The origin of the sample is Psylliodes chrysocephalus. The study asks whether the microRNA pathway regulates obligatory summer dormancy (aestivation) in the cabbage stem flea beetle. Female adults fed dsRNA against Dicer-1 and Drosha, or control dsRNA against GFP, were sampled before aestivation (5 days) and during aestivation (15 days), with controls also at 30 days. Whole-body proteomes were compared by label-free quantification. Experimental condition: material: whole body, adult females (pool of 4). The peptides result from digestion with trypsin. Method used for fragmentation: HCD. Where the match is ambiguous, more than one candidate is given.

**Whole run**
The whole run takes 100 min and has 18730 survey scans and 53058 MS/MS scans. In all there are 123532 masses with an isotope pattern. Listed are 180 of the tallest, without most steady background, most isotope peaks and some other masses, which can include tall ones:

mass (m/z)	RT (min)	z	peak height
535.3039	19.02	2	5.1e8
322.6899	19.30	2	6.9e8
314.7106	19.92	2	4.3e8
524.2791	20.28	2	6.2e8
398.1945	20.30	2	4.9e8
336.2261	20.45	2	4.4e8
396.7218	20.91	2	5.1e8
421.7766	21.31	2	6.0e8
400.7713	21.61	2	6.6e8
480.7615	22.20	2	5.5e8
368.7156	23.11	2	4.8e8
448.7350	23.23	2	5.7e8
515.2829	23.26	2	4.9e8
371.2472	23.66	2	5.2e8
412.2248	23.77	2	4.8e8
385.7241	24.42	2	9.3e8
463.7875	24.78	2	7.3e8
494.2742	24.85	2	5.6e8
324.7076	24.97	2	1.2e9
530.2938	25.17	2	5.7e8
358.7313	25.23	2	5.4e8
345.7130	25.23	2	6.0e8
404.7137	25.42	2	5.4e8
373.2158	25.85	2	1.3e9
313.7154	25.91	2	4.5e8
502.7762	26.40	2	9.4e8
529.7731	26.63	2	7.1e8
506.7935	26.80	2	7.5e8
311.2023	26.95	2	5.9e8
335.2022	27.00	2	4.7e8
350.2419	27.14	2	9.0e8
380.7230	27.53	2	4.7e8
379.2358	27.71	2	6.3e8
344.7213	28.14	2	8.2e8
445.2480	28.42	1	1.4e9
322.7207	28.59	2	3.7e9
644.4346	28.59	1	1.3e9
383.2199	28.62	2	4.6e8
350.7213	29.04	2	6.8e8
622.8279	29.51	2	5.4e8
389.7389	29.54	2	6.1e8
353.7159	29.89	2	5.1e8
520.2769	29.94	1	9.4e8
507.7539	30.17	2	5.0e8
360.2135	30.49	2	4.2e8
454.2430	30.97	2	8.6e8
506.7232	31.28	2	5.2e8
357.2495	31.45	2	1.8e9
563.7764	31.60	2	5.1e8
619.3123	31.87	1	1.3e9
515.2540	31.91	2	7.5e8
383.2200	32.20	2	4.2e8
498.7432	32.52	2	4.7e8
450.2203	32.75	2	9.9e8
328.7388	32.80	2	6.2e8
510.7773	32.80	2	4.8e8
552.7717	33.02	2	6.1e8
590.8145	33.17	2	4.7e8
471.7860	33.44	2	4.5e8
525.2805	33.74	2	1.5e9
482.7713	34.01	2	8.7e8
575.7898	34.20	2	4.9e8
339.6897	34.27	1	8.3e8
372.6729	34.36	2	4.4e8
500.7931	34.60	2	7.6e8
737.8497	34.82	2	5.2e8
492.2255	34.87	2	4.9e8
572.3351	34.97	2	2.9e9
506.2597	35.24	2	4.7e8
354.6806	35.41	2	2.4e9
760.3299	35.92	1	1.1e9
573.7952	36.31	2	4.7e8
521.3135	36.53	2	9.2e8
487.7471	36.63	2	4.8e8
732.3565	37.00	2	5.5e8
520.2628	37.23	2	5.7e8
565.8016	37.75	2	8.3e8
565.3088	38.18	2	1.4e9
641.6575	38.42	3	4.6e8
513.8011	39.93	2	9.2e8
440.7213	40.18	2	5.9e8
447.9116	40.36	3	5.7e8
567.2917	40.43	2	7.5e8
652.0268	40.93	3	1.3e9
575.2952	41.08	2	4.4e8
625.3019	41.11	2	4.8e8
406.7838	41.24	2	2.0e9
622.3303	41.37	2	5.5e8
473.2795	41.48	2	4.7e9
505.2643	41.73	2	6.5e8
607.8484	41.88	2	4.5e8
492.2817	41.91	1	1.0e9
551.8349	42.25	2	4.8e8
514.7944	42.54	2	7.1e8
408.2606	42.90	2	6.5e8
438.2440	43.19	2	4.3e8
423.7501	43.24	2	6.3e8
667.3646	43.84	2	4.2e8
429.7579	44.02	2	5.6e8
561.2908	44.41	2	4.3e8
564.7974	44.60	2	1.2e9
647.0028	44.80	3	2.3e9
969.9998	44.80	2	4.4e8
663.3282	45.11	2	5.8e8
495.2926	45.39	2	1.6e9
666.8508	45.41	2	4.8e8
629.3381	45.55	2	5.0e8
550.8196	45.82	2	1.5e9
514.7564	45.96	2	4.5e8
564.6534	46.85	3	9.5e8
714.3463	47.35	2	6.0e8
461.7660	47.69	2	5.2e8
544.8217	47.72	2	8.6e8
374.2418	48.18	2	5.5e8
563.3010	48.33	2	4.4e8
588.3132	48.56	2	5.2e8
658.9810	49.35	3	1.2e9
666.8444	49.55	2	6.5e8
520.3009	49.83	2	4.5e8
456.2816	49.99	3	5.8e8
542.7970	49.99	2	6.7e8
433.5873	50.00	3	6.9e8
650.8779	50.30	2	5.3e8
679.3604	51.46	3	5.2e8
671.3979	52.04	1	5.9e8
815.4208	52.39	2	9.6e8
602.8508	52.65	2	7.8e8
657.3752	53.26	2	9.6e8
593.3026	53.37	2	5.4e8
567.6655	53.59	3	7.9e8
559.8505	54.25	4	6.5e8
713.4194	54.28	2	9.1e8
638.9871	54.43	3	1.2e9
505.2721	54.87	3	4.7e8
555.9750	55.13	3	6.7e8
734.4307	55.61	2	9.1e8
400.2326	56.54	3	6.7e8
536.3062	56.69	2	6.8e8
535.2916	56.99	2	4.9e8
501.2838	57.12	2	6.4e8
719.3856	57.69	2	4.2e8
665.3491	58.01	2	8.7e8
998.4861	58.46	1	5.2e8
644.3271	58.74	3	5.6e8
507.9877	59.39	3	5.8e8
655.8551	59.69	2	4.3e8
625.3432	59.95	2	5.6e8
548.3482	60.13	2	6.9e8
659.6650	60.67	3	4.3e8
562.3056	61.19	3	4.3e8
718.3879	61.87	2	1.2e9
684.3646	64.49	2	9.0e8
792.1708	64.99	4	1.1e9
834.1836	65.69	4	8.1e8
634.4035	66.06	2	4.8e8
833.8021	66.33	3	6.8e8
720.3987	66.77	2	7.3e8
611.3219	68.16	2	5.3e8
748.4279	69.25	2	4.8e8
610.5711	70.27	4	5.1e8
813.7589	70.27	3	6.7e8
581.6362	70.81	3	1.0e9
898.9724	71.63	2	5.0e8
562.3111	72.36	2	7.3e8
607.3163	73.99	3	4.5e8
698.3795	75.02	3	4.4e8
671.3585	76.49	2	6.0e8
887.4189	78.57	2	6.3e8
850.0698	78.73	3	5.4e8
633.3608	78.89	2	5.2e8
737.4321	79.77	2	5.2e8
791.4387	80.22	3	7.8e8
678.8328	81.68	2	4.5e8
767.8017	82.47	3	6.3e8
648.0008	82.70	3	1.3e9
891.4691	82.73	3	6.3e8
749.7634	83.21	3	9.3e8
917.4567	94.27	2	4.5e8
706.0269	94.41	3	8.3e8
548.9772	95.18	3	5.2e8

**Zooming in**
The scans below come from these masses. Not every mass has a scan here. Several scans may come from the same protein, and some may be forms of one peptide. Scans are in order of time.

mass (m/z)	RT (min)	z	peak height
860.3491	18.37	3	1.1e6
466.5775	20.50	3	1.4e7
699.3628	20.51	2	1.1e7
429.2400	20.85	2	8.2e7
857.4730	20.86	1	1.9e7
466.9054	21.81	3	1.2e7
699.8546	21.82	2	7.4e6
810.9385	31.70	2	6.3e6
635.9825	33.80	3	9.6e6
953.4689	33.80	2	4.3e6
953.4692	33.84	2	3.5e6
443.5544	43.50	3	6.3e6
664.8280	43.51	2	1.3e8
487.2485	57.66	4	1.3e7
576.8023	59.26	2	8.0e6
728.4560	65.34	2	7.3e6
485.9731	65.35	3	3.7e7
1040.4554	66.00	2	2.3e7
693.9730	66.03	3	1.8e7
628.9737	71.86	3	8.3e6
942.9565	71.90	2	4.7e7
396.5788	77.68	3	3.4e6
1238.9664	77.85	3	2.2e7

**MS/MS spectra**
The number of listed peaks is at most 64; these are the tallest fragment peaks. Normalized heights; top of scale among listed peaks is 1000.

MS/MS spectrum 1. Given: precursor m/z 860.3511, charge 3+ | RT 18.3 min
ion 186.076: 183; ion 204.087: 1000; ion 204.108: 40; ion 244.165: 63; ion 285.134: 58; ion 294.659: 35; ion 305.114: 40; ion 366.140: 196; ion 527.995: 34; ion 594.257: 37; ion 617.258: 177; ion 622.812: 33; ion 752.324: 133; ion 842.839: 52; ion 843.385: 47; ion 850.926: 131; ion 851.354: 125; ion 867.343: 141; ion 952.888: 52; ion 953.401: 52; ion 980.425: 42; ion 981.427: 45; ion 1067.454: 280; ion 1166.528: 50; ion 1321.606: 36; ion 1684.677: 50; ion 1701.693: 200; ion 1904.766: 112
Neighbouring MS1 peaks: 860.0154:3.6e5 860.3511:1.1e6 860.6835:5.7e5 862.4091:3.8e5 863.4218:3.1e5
ID: SNSSC[Carbamidomethyl]VSLDGTC[Carbamidomethyl]EGTK carrying about 876 Da of N-glycan of unsettled composition, taking the precursor as the M+1 isotope peak
Reliability: 0.90
Could also be: none in contention
Protein: Glutathione peroxidase (PSYICH_LOCUS2376, A0A9P0CMV6)
Fragment ions:
186.076	oxonium HexNAc-H2O
204.087	oxonium HexNAc
366.140	oxonium HexHexNAc
594.257	y5
752.324	y7
851.354	Y0++
867.343	y8
952.888	Y1++
980.425	y9
981.427	y9 iso1
1067.454	y10
1166.528	y11
1701.693	Y0
1904.766	Y1

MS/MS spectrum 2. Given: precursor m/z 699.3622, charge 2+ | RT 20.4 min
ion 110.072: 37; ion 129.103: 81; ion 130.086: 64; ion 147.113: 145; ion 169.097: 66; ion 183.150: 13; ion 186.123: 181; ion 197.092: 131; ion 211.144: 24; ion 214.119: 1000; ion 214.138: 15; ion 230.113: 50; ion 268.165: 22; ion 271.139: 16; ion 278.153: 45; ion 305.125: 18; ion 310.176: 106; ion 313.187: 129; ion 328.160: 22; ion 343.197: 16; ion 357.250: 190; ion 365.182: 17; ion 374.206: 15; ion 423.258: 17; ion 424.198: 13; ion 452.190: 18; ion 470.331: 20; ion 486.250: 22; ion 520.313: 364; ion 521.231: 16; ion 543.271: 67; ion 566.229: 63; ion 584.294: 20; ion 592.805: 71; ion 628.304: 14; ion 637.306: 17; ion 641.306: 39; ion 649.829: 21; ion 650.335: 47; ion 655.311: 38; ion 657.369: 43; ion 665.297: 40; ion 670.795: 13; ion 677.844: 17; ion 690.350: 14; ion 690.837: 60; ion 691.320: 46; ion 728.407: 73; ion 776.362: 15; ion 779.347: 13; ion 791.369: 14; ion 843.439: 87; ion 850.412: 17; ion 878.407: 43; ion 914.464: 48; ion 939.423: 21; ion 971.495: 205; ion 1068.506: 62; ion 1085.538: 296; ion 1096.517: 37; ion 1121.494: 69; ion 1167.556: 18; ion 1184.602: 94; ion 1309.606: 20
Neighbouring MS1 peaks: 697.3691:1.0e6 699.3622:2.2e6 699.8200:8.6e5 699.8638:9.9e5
ID: VNVNGADAHPLYK
Reliability: 0.99
Could also be: none in contention
Protein: Glutathione peroxidase (PSYICH_LOCUS2376, A0A9P0CMV6)
Fragment ions:
110.072	H immonium
129.103	y1-H2O
130.086	y1-NH3
147.113	y1
183.150	int(PL-CO)
186.123	a2
197.092	b2-NH3
211.144	int(PL)
214.119	b2
271.139	int(VNG)
310.176	y2
313.187	b3
328.160	int(NVN)
374.206	int(PLY)
423.258	y3
486.250	y9++
520.313	y4
543.271	y10++
584.294	y11-NH3++
592.805	y11++
641.306	y12-NH3++
649.829	y12++
657.369	y5
690.350	parent-H2O++
728.407	y6
843.439	y7
850.412	a9
878.407	b9
914.464	y8
971.495	y9
1068.506	y10-NH3
1085.538	y10
1184.602	y11

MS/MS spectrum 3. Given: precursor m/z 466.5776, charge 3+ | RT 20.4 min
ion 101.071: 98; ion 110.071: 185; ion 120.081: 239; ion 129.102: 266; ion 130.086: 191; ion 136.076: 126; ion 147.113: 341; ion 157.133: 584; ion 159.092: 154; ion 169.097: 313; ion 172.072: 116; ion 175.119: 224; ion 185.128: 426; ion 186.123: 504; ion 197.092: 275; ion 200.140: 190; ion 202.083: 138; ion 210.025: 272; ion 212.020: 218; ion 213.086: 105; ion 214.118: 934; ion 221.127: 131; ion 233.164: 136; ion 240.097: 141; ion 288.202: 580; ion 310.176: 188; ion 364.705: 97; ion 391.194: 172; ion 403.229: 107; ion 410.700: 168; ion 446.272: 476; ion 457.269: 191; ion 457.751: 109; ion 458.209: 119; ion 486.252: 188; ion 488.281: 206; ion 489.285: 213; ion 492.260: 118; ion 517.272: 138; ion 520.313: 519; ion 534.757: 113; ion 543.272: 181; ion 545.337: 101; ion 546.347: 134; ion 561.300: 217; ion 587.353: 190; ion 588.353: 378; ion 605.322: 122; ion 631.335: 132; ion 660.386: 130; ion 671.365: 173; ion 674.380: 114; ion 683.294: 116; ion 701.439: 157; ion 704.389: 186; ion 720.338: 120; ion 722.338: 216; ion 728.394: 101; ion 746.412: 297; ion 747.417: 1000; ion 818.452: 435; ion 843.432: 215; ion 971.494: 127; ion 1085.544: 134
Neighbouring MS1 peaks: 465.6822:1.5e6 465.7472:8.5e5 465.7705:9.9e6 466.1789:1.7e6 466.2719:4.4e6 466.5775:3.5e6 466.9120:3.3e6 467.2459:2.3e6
The same neutral mass as scan 2, in a different charge state and at about the same time. Shared peaks include scan 2's y1, y2, y4, y7, y9, y9++, y10 and y10++.
ID: VNVNGADAHPLYK
Reliability: 0.99
Could also be: none in contention
Protein: Glutathione peroxidase (PSYICH_LOCUS2376, A0A9P0CMV6)
Fragment ions:
110.071	H immonium
129.102	y1-H2O
130.086	y1-NH3
136.076	Y immonium
147.113	y1
186.123	a2
197.092	b2-NH3
214.118	b2
310.176	y2
364.705	y6++
486.252	y9++
520.313	y4
534.757	y10-NH3++
543.272	y10++
843.432	y7
971.494	y9
1085.544	y10

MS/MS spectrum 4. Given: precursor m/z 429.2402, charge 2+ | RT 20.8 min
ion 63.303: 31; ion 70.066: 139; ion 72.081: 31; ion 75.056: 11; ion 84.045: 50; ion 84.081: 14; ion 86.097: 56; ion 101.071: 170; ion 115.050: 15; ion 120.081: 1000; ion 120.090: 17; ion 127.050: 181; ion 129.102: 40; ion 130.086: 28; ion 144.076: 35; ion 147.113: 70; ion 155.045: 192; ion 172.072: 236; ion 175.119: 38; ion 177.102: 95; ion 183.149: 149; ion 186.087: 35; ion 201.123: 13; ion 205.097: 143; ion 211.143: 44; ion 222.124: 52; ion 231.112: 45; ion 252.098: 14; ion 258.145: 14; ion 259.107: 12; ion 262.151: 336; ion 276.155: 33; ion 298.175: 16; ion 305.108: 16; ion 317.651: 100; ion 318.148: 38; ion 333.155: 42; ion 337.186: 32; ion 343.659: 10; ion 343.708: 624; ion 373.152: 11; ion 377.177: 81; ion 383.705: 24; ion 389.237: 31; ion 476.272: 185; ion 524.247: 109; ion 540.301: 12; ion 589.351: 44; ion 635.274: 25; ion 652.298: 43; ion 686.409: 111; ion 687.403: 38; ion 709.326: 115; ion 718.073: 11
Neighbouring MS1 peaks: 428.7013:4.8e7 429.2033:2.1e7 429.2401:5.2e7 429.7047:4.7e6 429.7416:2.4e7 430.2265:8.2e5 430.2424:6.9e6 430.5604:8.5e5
ID: GNPISLEK
Reliability: 0.99
Could also be: none in contention
Protein: Glutathione peroxidase (PSYICH_LOCUS2376, A0A9P0CMV6)
Fragment ions:
70.066	P immonium
84.045	E-H2O immonium
84.081	K-NH3 immonium
86.097	L/I immonium
129.102	y1-H2O
130.086	y1-NH3
144.076	a2
147.113	y1
155.045	b2-NH3
172.072	b2
252.098	b3-NH3
258.145	y2-H2O
276.155	y2
298.175	int(PIS)
343.708	y6++
389.237	y3
476.272	y4
540.301	int(PISLE)
589.351	y5
686.409	y6
Likely also present: FGQFDSR/2 at m/z 428.70, with y1 175.119, b2 205.097, y2 262.151, b3 333.155, y3 377.177, y4 524.247, y6 709.326

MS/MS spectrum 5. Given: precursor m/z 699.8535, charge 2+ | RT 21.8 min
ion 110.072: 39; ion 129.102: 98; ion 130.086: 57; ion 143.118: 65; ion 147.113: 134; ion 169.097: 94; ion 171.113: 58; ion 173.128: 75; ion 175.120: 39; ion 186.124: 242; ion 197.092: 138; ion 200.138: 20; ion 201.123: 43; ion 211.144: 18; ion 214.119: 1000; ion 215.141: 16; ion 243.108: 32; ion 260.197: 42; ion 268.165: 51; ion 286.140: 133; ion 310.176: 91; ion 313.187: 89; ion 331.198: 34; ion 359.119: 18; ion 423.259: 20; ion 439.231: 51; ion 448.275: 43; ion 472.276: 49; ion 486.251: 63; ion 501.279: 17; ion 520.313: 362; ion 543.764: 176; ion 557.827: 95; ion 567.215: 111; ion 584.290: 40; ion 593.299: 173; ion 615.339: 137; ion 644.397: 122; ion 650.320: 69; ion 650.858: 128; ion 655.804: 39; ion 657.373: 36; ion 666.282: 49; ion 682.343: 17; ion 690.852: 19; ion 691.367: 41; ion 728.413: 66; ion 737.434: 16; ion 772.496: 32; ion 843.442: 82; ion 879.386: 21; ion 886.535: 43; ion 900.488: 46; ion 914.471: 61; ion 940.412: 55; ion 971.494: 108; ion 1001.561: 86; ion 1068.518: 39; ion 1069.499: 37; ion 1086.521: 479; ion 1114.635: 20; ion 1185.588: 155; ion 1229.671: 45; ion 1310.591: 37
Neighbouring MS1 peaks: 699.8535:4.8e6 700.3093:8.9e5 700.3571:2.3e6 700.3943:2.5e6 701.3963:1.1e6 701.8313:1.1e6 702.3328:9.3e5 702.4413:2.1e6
Compared with scan 3, the neutral mass is about 0.98 Da heavier. The peaks in common include scan 3's b2, y1, y2, y4, y7, y9 and y9++. Shifted by that mass, divided by the ion's charge: scan 3's y10 to 1086.521, y10++ to 543.764.
ID: VNVN[Deamidated]GADAHPLYK
Reliability: 0.99
Could also be: none in contention
Protein: Glutathione peroxidase (PSYICH_LOCUS2376, A0A9P0CMV6)
Fragment ions:
110.072	H immonium
129.102	y1-H2O
130.086	y1-NH3
147.113	y1
186.124	a2
197.092	b2-NH3
211.144	int(PL)
214.119	b2
310.176	y2
313.187	b3
359.119	int(N[Deamidated]GAD)
423.259	y3
486.251	y9++
520.313	y4
543.764	y10++
584.290	y11-H2O++
593.299	y11++
650.320	y12++
657.373	y5
690.852	parent-H2O++
728.413	y6
843.442	y7
914.471	y8
971.494	y9
1068.518	y10-H2O
1069.499	y10-NH3
1086.521	y10
1185.588	y11

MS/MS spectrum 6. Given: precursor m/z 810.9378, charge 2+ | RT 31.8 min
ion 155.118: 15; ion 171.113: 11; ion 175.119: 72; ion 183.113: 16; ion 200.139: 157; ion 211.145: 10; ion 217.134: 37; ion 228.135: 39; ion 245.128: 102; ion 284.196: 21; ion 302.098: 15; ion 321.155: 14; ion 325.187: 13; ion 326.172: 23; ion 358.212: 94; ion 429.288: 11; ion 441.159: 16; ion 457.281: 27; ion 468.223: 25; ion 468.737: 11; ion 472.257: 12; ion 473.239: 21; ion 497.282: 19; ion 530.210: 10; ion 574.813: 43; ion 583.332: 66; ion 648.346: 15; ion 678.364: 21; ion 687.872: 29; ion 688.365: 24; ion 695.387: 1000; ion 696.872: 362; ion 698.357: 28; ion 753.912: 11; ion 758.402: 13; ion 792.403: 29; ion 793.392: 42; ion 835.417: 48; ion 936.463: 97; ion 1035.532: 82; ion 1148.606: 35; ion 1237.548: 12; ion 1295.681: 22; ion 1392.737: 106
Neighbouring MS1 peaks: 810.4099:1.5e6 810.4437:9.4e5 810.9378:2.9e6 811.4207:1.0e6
ID: NIPFIVTHDGHTLR picked at isotope +1
Reliability: 0.99
Could also be: none in contention
Protein: 40S ribosomal protein S4 (PSYICH_LOCUS8895, A0A9P0CVN0)
Fragment ions:
175.119	y1
200.139	a2
211.145	int(IP)
217.134	int(PF-CO)
228.135	b2
245.128	int(PF)
325.187	b3
358.212	int(IPF)
457.281	int(PFIV)
468.737	y8++
472.257	b4
574.813	y10++
583.332	y5
648.346	y11++
687.872	y12-H2O++
688.365	y12-NH3++
695.387	int(PFIVTH)
696.872	y12++
698.357	y6
835.417	y7
936.463	y8
1035.532	y9
1148.606	y10
1295.681	y11
1392.737	y12

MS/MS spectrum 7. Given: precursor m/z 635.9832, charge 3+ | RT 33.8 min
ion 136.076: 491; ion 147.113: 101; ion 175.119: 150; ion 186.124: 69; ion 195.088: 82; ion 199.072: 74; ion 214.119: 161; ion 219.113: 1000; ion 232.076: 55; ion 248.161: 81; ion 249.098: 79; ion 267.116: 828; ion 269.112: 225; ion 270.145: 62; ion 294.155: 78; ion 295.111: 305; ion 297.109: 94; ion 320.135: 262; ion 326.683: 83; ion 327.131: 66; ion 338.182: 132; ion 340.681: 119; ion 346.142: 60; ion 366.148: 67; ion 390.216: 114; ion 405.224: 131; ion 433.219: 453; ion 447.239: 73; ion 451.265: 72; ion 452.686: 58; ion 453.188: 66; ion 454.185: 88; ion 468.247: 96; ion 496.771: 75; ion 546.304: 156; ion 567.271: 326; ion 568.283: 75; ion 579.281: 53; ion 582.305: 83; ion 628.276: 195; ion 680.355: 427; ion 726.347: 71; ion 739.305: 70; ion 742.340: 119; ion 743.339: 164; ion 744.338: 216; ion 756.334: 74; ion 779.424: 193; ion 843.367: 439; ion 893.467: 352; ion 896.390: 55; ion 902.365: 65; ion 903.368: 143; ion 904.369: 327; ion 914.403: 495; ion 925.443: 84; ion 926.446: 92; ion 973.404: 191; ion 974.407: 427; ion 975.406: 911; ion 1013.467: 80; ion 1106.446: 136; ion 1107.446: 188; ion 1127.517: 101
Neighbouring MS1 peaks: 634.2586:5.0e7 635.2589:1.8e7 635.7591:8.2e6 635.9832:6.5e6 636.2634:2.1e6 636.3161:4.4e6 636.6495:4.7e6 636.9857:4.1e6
ID: GHVC[Carbamidomethyl]IIVNVASQC[Carbamidomethyl]GYTK
Reliability: 0.99
Could also be: none in contention
Protein: Glutathione peroxidase (PSYICH_LOCUS2376, A0A9P0CMV6)
Fragment ions:
136.076	Y immonium
147.113	y1
195.088	b2
248.161	y2
294.155	b3
340.681	b6++
390.216	b7++
447.239	b8++
454.185	b4
468.247	y4
496.771	b9++
567.271	b5
628.276	y5
680.355	b6
739.305	y6-NH3
756.334	y6
779.424	b7
843.367	y7
893.467	b8
896.390	y8-H2O
914.403	y8
1013.467	y9
1127.517	y10

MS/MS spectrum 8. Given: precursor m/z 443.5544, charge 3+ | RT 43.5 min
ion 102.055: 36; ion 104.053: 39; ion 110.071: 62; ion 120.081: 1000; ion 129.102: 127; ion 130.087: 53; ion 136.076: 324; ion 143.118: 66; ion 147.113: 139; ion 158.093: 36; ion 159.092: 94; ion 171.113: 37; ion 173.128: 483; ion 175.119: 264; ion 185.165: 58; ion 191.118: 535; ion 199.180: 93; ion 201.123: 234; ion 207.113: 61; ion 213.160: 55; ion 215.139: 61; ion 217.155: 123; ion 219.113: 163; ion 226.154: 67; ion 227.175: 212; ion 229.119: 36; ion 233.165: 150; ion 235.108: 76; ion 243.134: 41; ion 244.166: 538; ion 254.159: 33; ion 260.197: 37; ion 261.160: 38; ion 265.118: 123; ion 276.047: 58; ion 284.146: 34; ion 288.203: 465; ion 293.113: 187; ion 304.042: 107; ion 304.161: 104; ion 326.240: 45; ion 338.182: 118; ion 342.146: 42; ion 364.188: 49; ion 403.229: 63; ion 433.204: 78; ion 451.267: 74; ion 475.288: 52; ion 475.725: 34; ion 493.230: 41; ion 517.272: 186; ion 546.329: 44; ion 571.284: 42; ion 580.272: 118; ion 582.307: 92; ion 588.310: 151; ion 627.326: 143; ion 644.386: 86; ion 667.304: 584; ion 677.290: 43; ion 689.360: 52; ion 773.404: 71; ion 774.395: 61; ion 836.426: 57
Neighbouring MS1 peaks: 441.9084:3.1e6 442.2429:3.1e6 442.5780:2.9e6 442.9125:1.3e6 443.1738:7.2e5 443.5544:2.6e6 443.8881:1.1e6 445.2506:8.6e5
ID: SIYEFTANDIR
Reliability: 0.99
Could also be: none in contention
Protein: Glutathione peroxidase (PSYICH_LOCUS2376, A0A9P0CMV6)
Fragment ions:
102.055	E immonium
120.081	F immonium
136.076	Y immonium
158.093	y1-NH3
173.128	a2
175.119	y1
201.123	b2
288.203	y2
364.188	b3
403.229	y3
493.230	b4
517.272	y4
571.284	y5-NH3
588.310	y5
689.360	y6
836.426	y7

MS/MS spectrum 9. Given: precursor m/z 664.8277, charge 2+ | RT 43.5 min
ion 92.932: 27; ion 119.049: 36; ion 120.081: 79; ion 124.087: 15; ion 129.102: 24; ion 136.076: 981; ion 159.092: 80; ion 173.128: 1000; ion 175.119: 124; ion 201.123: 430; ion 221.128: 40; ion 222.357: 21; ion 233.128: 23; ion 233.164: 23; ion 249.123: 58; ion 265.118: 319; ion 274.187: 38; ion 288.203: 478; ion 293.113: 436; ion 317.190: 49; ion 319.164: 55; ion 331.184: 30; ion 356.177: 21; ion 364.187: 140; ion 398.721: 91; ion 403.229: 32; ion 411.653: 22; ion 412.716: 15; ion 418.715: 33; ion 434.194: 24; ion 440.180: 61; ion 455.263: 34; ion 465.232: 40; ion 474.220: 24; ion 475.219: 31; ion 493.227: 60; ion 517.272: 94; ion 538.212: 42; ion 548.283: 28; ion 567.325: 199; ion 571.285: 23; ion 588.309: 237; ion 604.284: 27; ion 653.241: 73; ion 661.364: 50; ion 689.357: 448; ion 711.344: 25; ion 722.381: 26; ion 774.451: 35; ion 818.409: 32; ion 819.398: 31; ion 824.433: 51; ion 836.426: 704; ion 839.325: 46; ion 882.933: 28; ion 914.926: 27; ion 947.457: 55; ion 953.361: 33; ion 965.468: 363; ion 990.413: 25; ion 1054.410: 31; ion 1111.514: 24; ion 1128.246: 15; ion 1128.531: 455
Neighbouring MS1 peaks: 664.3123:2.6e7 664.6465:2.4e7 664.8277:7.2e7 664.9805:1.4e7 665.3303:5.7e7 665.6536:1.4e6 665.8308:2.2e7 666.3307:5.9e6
The same neutral mass as scan 8, at another charge and at about the same time. Recurring here: scan 8's b4, y1, y2, y3, y4, y5, y6 and y7.
ID: SIYEFTANDIR
Reliability: 0.99
Could also be: none in contention
Protein: Glutathione peroxidase (PSYICH_LOCUS2376, A0A9P0CMV6)
Fragment ions:
120.081	F immonium
136.076	Y immonium
173.128	a2
175.119	y1
201.123	b2
221.128	int(FT-CO)
249.123	int(FT)
265.118	int(YE-CO)
288.203	y2
293.113	int(YE)
364.187	b3
403.229	y3
418.715	y7++
440.180	int(YEF)
465.232	a4
475.219	b4-H2O
493.227	b4
517.272	y4
571.285	y5-NH3
588.309	y5
689.357	y6
818.409	y7-H2O
819.398	y7-NH3
836.426	y7
947.457	y8-H2O
965.468	y8
1111.514	y9-NH3
1128.531	y9

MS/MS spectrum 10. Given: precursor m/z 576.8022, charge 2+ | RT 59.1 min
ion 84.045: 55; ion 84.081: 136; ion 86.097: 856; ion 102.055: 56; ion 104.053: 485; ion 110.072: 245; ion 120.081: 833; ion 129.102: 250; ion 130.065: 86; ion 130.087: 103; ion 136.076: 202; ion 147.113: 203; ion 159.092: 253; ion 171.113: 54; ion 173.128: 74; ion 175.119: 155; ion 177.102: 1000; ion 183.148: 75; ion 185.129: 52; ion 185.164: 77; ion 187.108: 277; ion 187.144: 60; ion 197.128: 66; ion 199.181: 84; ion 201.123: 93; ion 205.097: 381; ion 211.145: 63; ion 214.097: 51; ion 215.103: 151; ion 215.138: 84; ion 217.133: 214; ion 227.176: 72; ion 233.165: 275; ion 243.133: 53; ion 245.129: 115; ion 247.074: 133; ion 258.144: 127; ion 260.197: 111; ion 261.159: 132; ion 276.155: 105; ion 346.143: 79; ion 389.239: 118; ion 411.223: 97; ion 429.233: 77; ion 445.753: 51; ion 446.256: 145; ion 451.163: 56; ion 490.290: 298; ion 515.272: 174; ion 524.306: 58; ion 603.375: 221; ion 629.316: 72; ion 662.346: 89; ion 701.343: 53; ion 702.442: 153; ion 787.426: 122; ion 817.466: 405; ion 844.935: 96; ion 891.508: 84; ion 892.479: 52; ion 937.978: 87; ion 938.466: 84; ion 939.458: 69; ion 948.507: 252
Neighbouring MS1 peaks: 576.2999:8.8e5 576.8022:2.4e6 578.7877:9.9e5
ID: GFMDVITIEK
Reliability: 0.99
Could also be: none in contention
Protein: 40S ribosomal protein S4 (PSYICH_LOCUS8895, A0A9P0CVN0)
Fragment ions:
84.045	E-H2O immonium
84.081	K-NH3 immonium
86.097	L/I immonium
102.055	E immonium
104.053	M immonium
120.081	F immonium
129.102	y1-H2O
130.087	y1-NH3
147.113	y1
177.102	a2
187.108	int(DV-CO)
187.144	int(IT-CO)
197.128	int(IT-H2O)
205.097	b2
215.103	int(DV)
215.138	int(IT)
243.133	int(IE)
247.074	int(MD)
258.144	y2-H2O
276.155	y2
346.143	int(MDV)
389.239	y3
429.233	int(DVIT)
451.163	b4
490.290	y4
603.375	y5
702.442	y6
817.466	y7
948.507	y8

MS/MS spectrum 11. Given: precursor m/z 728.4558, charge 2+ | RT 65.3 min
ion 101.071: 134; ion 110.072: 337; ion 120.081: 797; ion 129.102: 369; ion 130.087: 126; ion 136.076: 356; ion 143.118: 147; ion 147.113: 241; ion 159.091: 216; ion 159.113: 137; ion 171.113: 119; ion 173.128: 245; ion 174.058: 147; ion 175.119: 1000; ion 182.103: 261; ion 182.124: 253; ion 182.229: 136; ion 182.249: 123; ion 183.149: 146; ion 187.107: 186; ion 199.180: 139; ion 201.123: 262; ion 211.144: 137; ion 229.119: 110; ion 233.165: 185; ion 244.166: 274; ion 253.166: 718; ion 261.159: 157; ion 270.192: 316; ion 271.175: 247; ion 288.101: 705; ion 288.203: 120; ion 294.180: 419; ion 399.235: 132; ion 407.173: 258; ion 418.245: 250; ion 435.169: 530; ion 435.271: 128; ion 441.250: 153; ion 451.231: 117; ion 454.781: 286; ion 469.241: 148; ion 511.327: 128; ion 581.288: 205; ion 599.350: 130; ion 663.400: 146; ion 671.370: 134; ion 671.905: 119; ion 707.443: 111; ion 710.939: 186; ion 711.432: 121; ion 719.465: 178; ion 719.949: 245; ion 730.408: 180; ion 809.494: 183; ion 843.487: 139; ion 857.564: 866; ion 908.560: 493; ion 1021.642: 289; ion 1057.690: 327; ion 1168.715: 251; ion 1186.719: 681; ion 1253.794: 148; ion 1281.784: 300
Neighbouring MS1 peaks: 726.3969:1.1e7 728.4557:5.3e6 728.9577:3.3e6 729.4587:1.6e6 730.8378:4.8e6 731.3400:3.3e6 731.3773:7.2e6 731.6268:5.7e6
ID: LRESLPLVIFLR
Reliability: 0.99
Could also be: none in contention
Protein: 40S ribosomal protein S4 (PSYICH_LOCUS8895, A0A9P0CVN0)
Fragment ions:
120.081	F immonium
173.128	int(SL-CO)
175.119	y1
183.149	int(LP-CO)
201.123	int(SL)
211.144	int(LP)
233.165	int(IF-CO)
253.166	b2-NH3
261.159	int(IF)
270.192	b2
271.175	y2-NH3
288.203	y2
399.235	b3
418.245	y3-NH3
435.271	y3
454.781	b8++
469.241	b4-NH3
511.327	b9++
599.350	b5
663.400	y11-NH3++
671.905	y11++
719.949	parent-NH3++
809.494	b7
857.564	y7
908.560	b8
1021.642	b9
1057.690	y9
1168.715	b10
1186.719	y10
1253.794	a11
1281.784	b11

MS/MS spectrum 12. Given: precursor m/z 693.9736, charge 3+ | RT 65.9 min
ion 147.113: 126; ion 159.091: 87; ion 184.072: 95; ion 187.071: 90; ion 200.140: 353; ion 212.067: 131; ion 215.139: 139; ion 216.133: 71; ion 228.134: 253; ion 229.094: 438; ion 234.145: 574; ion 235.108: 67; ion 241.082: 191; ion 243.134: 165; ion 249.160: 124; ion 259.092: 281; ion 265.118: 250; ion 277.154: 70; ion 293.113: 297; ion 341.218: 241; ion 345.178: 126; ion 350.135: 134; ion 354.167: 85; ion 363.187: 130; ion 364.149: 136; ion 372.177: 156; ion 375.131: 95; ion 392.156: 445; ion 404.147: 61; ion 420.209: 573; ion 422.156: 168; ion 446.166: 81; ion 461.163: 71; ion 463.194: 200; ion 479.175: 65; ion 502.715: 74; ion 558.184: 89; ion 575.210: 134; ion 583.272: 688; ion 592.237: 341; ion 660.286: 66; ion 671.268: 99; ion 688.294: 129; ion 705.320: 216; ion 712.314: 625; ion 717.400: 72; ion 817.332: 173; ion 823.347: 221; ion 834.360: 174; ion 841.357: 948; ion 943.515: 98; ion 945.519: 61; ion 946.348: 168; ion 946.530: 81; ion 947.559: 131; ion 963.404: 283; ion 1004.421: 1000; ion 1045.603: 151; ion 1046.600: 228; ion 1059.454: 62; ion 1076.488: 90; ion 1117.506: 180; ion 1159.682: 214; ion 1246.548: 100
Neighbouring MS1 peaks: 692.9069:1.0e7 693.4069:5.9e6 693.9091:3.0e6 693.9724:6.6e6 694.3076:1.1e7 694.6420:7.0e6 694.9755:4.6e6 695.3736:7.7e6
ID: NNYAELEELYEEYGESK
Reliability: 0.99
Could also be: none in contention
Protein: Glutathione peroxidase (PSYICH_LOCUS2376, A0A9P0CMV6)
Fragment ions:
147.113	y1
187.071	int(GE)
212.067	b2-NH3
215.139	int(EL-CO)
216.133	y2-H2O
229.094	b2
234.145	y2
235.108	int(YA)
241.082	int(EE-H2O)
243.134	int(EL)
249.160	int(LY-CO)
259.092	int(EE)
265.118	int(YE-CO)
277.154	int(LY)
293.113	int(YE)
345.178	y3-H2O
350.135	int(EYG)
354.167	int(ELE-H2O)
363.187	y3
364.149	int(YAE)
372.177	int(ELE)
375.131	b3-NH3
392.156	b3
404.147	int(YEE-H2O)
420.209	y4
422.156	int(YEE)
446.166	b4-NH3
463.194	b4
479.175	int(EEYG)
502.715	y8++
575.210	b5-NH3
583.272	y5
592.237	b5
688.294	y11++
705.320	b6
712.314	y6
817.332	b7-NH3
823.347	y7-H2O
834.360	b7
841.357	y7
963.404	b8
1004.421	y8
1059.454	b9-NH3
1076.488	b9
1117.506	y9
1246.548	y10

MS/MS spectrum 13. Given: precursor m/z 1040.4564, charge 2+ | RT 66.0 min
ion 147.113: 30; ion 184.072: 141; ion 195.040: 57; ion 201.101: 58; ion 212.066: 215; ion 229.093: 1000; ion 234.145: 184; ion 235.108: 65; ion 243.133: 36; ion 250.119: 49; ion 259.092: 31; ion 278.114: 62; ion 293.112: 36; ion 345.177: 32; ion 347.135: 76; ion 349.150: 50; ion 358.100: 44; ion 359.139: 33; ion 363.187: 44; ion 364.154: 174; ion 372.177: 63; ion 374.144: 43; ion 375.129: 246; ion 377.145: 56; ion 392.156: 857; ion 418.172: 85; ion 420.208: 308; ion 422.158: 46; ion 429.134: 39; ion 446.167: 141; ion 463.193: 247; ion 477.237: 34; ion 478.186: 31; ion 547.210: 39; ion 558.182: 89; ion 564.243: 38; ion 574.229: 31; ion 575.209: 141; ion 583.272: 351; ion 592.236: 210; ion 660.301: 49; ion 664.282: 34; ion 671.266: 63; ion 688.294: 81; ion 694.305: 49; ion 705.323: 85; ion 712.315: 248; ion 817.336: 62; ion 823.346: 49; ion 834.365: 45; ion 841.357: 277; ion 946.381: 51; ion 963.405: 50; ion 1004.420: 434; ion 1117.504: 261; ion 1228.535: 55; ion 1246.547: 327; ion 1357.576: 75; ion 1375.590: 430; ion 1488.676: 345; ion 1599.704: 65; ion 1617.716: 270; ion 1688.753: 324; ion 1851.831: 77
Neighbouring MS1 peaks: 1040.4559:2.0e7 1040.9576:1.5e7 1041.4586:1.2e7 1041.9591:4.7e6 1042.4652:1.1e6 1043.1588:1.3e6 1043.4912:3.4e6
The same neutral mass as scan 12, in a different charge state and at about the same time. Recurring here: that scan's y4, y5, y6, y7, y8, y9, y10 and y11++.
ID: NNYAELEELYEEYGESK
Reliability: 0.99
Could also be: none in contention
Protein: Glutathione peroxidase (PSYICH_LOCUS2376, A0A9P0CMV6)
Fragment ions:
147.113	y1
212.066	b2-NH3
229.093	b2
234.145	y2
235.108	int(YA)
243.133	int(EL)
250.119	int(NY-CO)
259.092	int(EE)
278.114	int(NY)
293.112	int(YE)
345.177	y3-H2O
349.150	int(NYA)
363.187	y3
372.177	int(ELE)
374.144	b3-H2O
375.129	b3-NH3
392.156	b3
420.208	y4
422.158	int(YEE)
446.167	b4-NH3
463.193	b4
477.237	int(YAEL)
564.243	a5
574.229	b5-H2O
575.209	b5-NH3
583.272	y5
592.236	b5
688.294	y11++
694.305	y6-H2O
705.323	b6
712.315	y6
817.336	b7-NH3
823.346	y7-H2O
834.365	b7
841.357	y7
946.381	b8-NH3
963.405	b8
1004.420	y8
1117.504	y9
1228.535	y10-H2O
1246.547	y10
1357.576	y11-H2O
1375.590	y11
1488.676	y12
1599.704	y13-H2O
1617.716	y13
1688.753	y14
1851.831	y15

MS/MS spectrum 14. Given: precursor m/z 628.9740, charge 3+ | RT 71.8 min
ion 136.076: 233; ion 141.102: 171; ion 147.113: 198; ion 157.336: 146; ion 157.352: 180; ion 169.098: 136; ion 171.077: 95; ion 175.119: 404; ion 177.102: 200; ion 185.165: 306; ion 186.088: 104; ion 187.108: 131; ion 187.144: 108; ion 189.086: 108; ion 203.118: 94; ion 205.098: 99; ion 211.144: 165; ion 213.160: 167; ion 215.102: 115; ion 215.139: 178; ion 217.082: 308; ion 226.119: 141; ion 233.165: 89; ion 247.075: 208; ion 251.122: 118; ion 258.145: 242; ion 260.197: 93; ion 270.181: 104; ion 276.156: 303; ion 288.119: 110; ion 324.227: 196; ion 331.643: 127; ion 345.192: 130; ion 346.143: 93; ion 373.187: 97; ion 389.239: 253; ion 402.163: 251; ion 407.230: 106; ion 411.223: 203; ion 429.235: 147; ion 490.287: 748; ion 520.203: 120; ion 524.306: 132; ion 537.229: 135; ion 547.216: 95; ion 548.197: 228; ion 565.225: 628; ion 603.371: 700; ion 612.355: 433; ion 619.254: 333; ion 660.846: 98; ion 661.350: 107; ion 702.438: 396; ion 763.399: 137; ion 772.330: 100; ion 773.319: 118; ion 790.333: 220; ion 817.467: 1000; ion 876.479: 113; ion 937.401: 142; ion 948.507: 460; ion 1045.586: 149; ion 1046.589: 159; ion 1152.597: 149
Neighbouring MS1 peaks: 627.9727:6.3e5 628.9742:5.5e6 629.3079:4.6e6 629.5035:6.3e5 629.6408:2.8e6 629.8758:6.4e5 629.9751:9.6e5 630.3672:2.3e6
Compared with scan 10, this peptide measures about 732.31 Da heavier. Recurring here: that scan's y1, y2, y3, y4, y5, y6, y7 and y8. Moved by the same mass: that scan's b2 to 937.401 (b9 here).
ID: TDANYPAGFMDVITIEK
Reliability: 0.99
Could also be: none in contention
Protein: 40S ribosomal protein S4 (PSYICH_LOCUS8895, A0A9P0CVN0)
Fragment ions:
136.076	Y immonium
141.102	int(PA-CO)
147.113	y1
169.098	int(PA)
177.102	int(GF-CO)
185.165	int(VI-CO)
186.088	int(AN)
187.108	int(DV-CO)
187.144	int(IT-CO)
189.086	a2
205.098	int(GF)
213.160	int(VI)
215.102	int(DV)
215.139	int(IT)
217.082	b2
226.119	int(PAG)
247.075	int(MD)
258.145	y2-H2O
276.156	y2
288.119	b3
346.143	int(MDV)
373.187	int(PAGF)
389.239	y3
402.163	b4
429.235	int(DVIT)
490.287	y4
537.229	a5
547.216	b5-H2O
548.197	b5-NH3
565.225	b5
603.371	y5
619.254	int(PAGFMD)
660.846	y12++
661.350	y12++ iso1
702.438	y6
772.330	b8-H2O
790.333	b8
817.467	y7
937.401	b9
948.507	y8
1152.597	y10

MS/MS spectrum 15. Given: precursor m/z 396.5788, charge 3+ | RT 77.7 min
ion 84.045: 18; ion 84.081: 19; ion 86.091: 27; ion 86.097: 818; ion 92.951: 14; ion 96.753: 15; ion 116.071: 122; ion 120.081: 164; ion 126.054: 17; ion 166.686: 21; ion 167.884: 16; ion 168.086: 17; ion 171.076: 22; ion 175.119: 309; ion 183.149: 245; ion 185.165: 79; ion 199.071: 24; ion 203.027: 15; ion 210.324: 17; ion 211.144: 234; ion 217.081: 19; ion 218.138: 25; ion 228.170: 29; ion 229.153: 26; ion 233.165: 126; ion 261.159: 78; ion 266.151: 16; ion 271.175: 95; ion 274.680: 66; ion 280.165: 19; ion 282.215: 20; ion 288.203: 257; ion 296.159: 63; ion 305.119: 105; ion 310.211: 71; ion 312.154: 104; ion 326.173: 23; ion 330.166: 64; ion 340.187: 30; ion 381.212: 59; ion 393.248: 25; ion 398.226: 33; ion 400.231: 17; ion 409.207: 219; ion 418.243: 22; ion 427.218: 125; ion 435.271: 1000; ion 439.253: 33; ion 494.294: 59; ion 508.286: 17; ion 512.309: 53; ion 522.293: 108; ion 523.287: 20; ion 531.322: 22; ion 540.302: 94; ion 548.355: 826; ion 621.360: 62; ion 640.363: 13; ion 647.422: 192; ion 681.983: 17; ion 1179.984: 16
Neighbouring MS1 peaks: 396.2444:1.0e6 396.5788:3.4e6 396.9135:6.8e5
ID: ESLPLVIFLR picked at isotope +1
Reliability: 0.99
Could also be: none in contention
Protein: 40S ribosomal protein S4 (PSYICH_LOCUS8895, A0A9P0CVN0)
Fragment ions:
84.045	E-H2O immonium
86.097	L/I immonium
120.081	F immonium
175.119	y1
183.149	int(LP-CO)
199.071	b2-H2O
211.144	int(LP)
217.081	b2
218.138	y3++
233.165	int(IF-CO)
261.159	int(IF)
271.175	y2-NH3
274.680	y4++
288.203	y2
310.211	int(PLV)
312.154	b3-H2O
330.166	b3
409.207	b4-H2O
418.243	y3-NH3
427.218	b4
435.271	y3
512.309	a5
522.293	b5-H2O
540.302	b5
548.355	y4
621.360	b6-H2O
647.422	y5

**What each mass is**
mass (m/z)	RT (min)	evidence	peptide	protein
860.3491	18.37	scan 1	SNSSC[Carbamidomethyl]VSLDGTC[Carbamidomethyl]EGTK carrying about 876 Da of N-glycan of unsettled composition, taking the precursor as the M+1 isotope peak	Glutathione peroxidase (A0A9P0CMV6)
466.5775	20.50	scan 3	VNVNGADAHPLYK	Glutathione peroxidase (A0A9P0CMV6)
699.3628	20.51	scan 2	VNVNGADAHPLYK	Glutathione peroxidase (A0A9P0CMV6)
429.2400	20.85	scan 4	GNPISLEK	Glutathione peroxidase (A0A9P0CMV6)
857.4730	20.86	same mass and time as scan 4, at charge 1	GNPISLEK	Glutathione peroxidase (A0A9P0CMV6)
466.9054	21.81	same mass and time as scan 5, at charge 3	VNVN[Deamidated]GADAHPLYK	Glutathione peroxidase (A0A9P0CMV6)
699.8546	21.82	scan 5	VNVN[Deamidated]GADAHPLYK	Glutathione peroxidase (A0A9P0CMV6)
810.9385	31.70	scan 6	NIPFIVTHDGHTLR picked at isotope +1	40S ribosomal protein S4 (A0A9P0CVN0)
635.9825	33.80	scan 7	GHVC[Carbamidomethyl]IIVNVASQC[Carbamidomethyl]GYTK	Glutathione peroxidase (A0A9P0CMV6)
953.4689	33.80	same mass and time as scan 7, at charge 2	GHVC[Carbamidomethyl]IIVNVASQC[Carbamidomethyl]GYTK	Glutathione peroxidase (A0A9P0CMV6)
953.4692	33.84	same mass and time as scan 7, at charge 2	GHVC[Carbamidomethyl]IIVNVASQC[Carbamidomethyl]GYTK	Glutathione peroxidase (A0A9P0CMV6)
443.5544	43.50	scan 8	SIYEFTANDIR	Glutathione peroxidase (A0A9P0CMV6)
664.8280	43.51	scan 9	SIYEFTANDIR	Glutathione peroxidase (A0A9P0CMV6)
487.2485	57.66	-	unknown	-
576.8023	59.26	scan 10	GFMDVITIEK	40S ribosomal protein S4 (A0A9P0CVN0)
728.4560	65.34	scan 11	LRESLPLVIFLR	40S ribosomal protein S4 (A0A9P0CVN0)
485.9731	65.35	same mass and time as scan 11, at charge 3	LRESLPLVIFLR	40S ribosomal protein S4 (A0A9P0CVN0)
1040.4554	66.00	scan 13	NNYAELEELYEEYGESK	Glutathione peroxidase (A0A9P0CMV6)
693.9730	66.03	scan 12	NNYAELEELYEEYGESK	Glutathione peroxidase (A0A9P0CMV6)
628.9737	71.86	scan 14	TDANYPAGFMDVITIEK	40S ribosomal protein S4 (A0A9P0CVN0)
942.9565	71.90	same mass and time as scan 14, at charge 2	TDANYPAGFMDVITIEK	40S ribosomal protein S4 (A0A9P0CVN0)
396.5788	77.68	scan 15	ESLPLVIFLR picked at isotope +1	40S ribosomal protein S4 (A0A9P0CVN0)
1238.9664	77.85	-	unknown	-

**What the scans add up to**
- Scans 1, 2, 3, 4, 5, 7, 8, 9, 12 and 13: 6 peptides of Glutathione peroxidase (PSYICH_LOCUS2376, A0A9P0CMV6). These scans cover residues 31-46, 58-76, 79-112 and 152-164 of its 216 residues.
- Scans 6, 10, 11, 14 and 15: 5 peptides of 40S ribosomal protein S4 (PSYICH_LOCUS8895, A0A9P0CVN0). These scans cover residues 38-49, 78-94 and 135-148 of its 261 residues.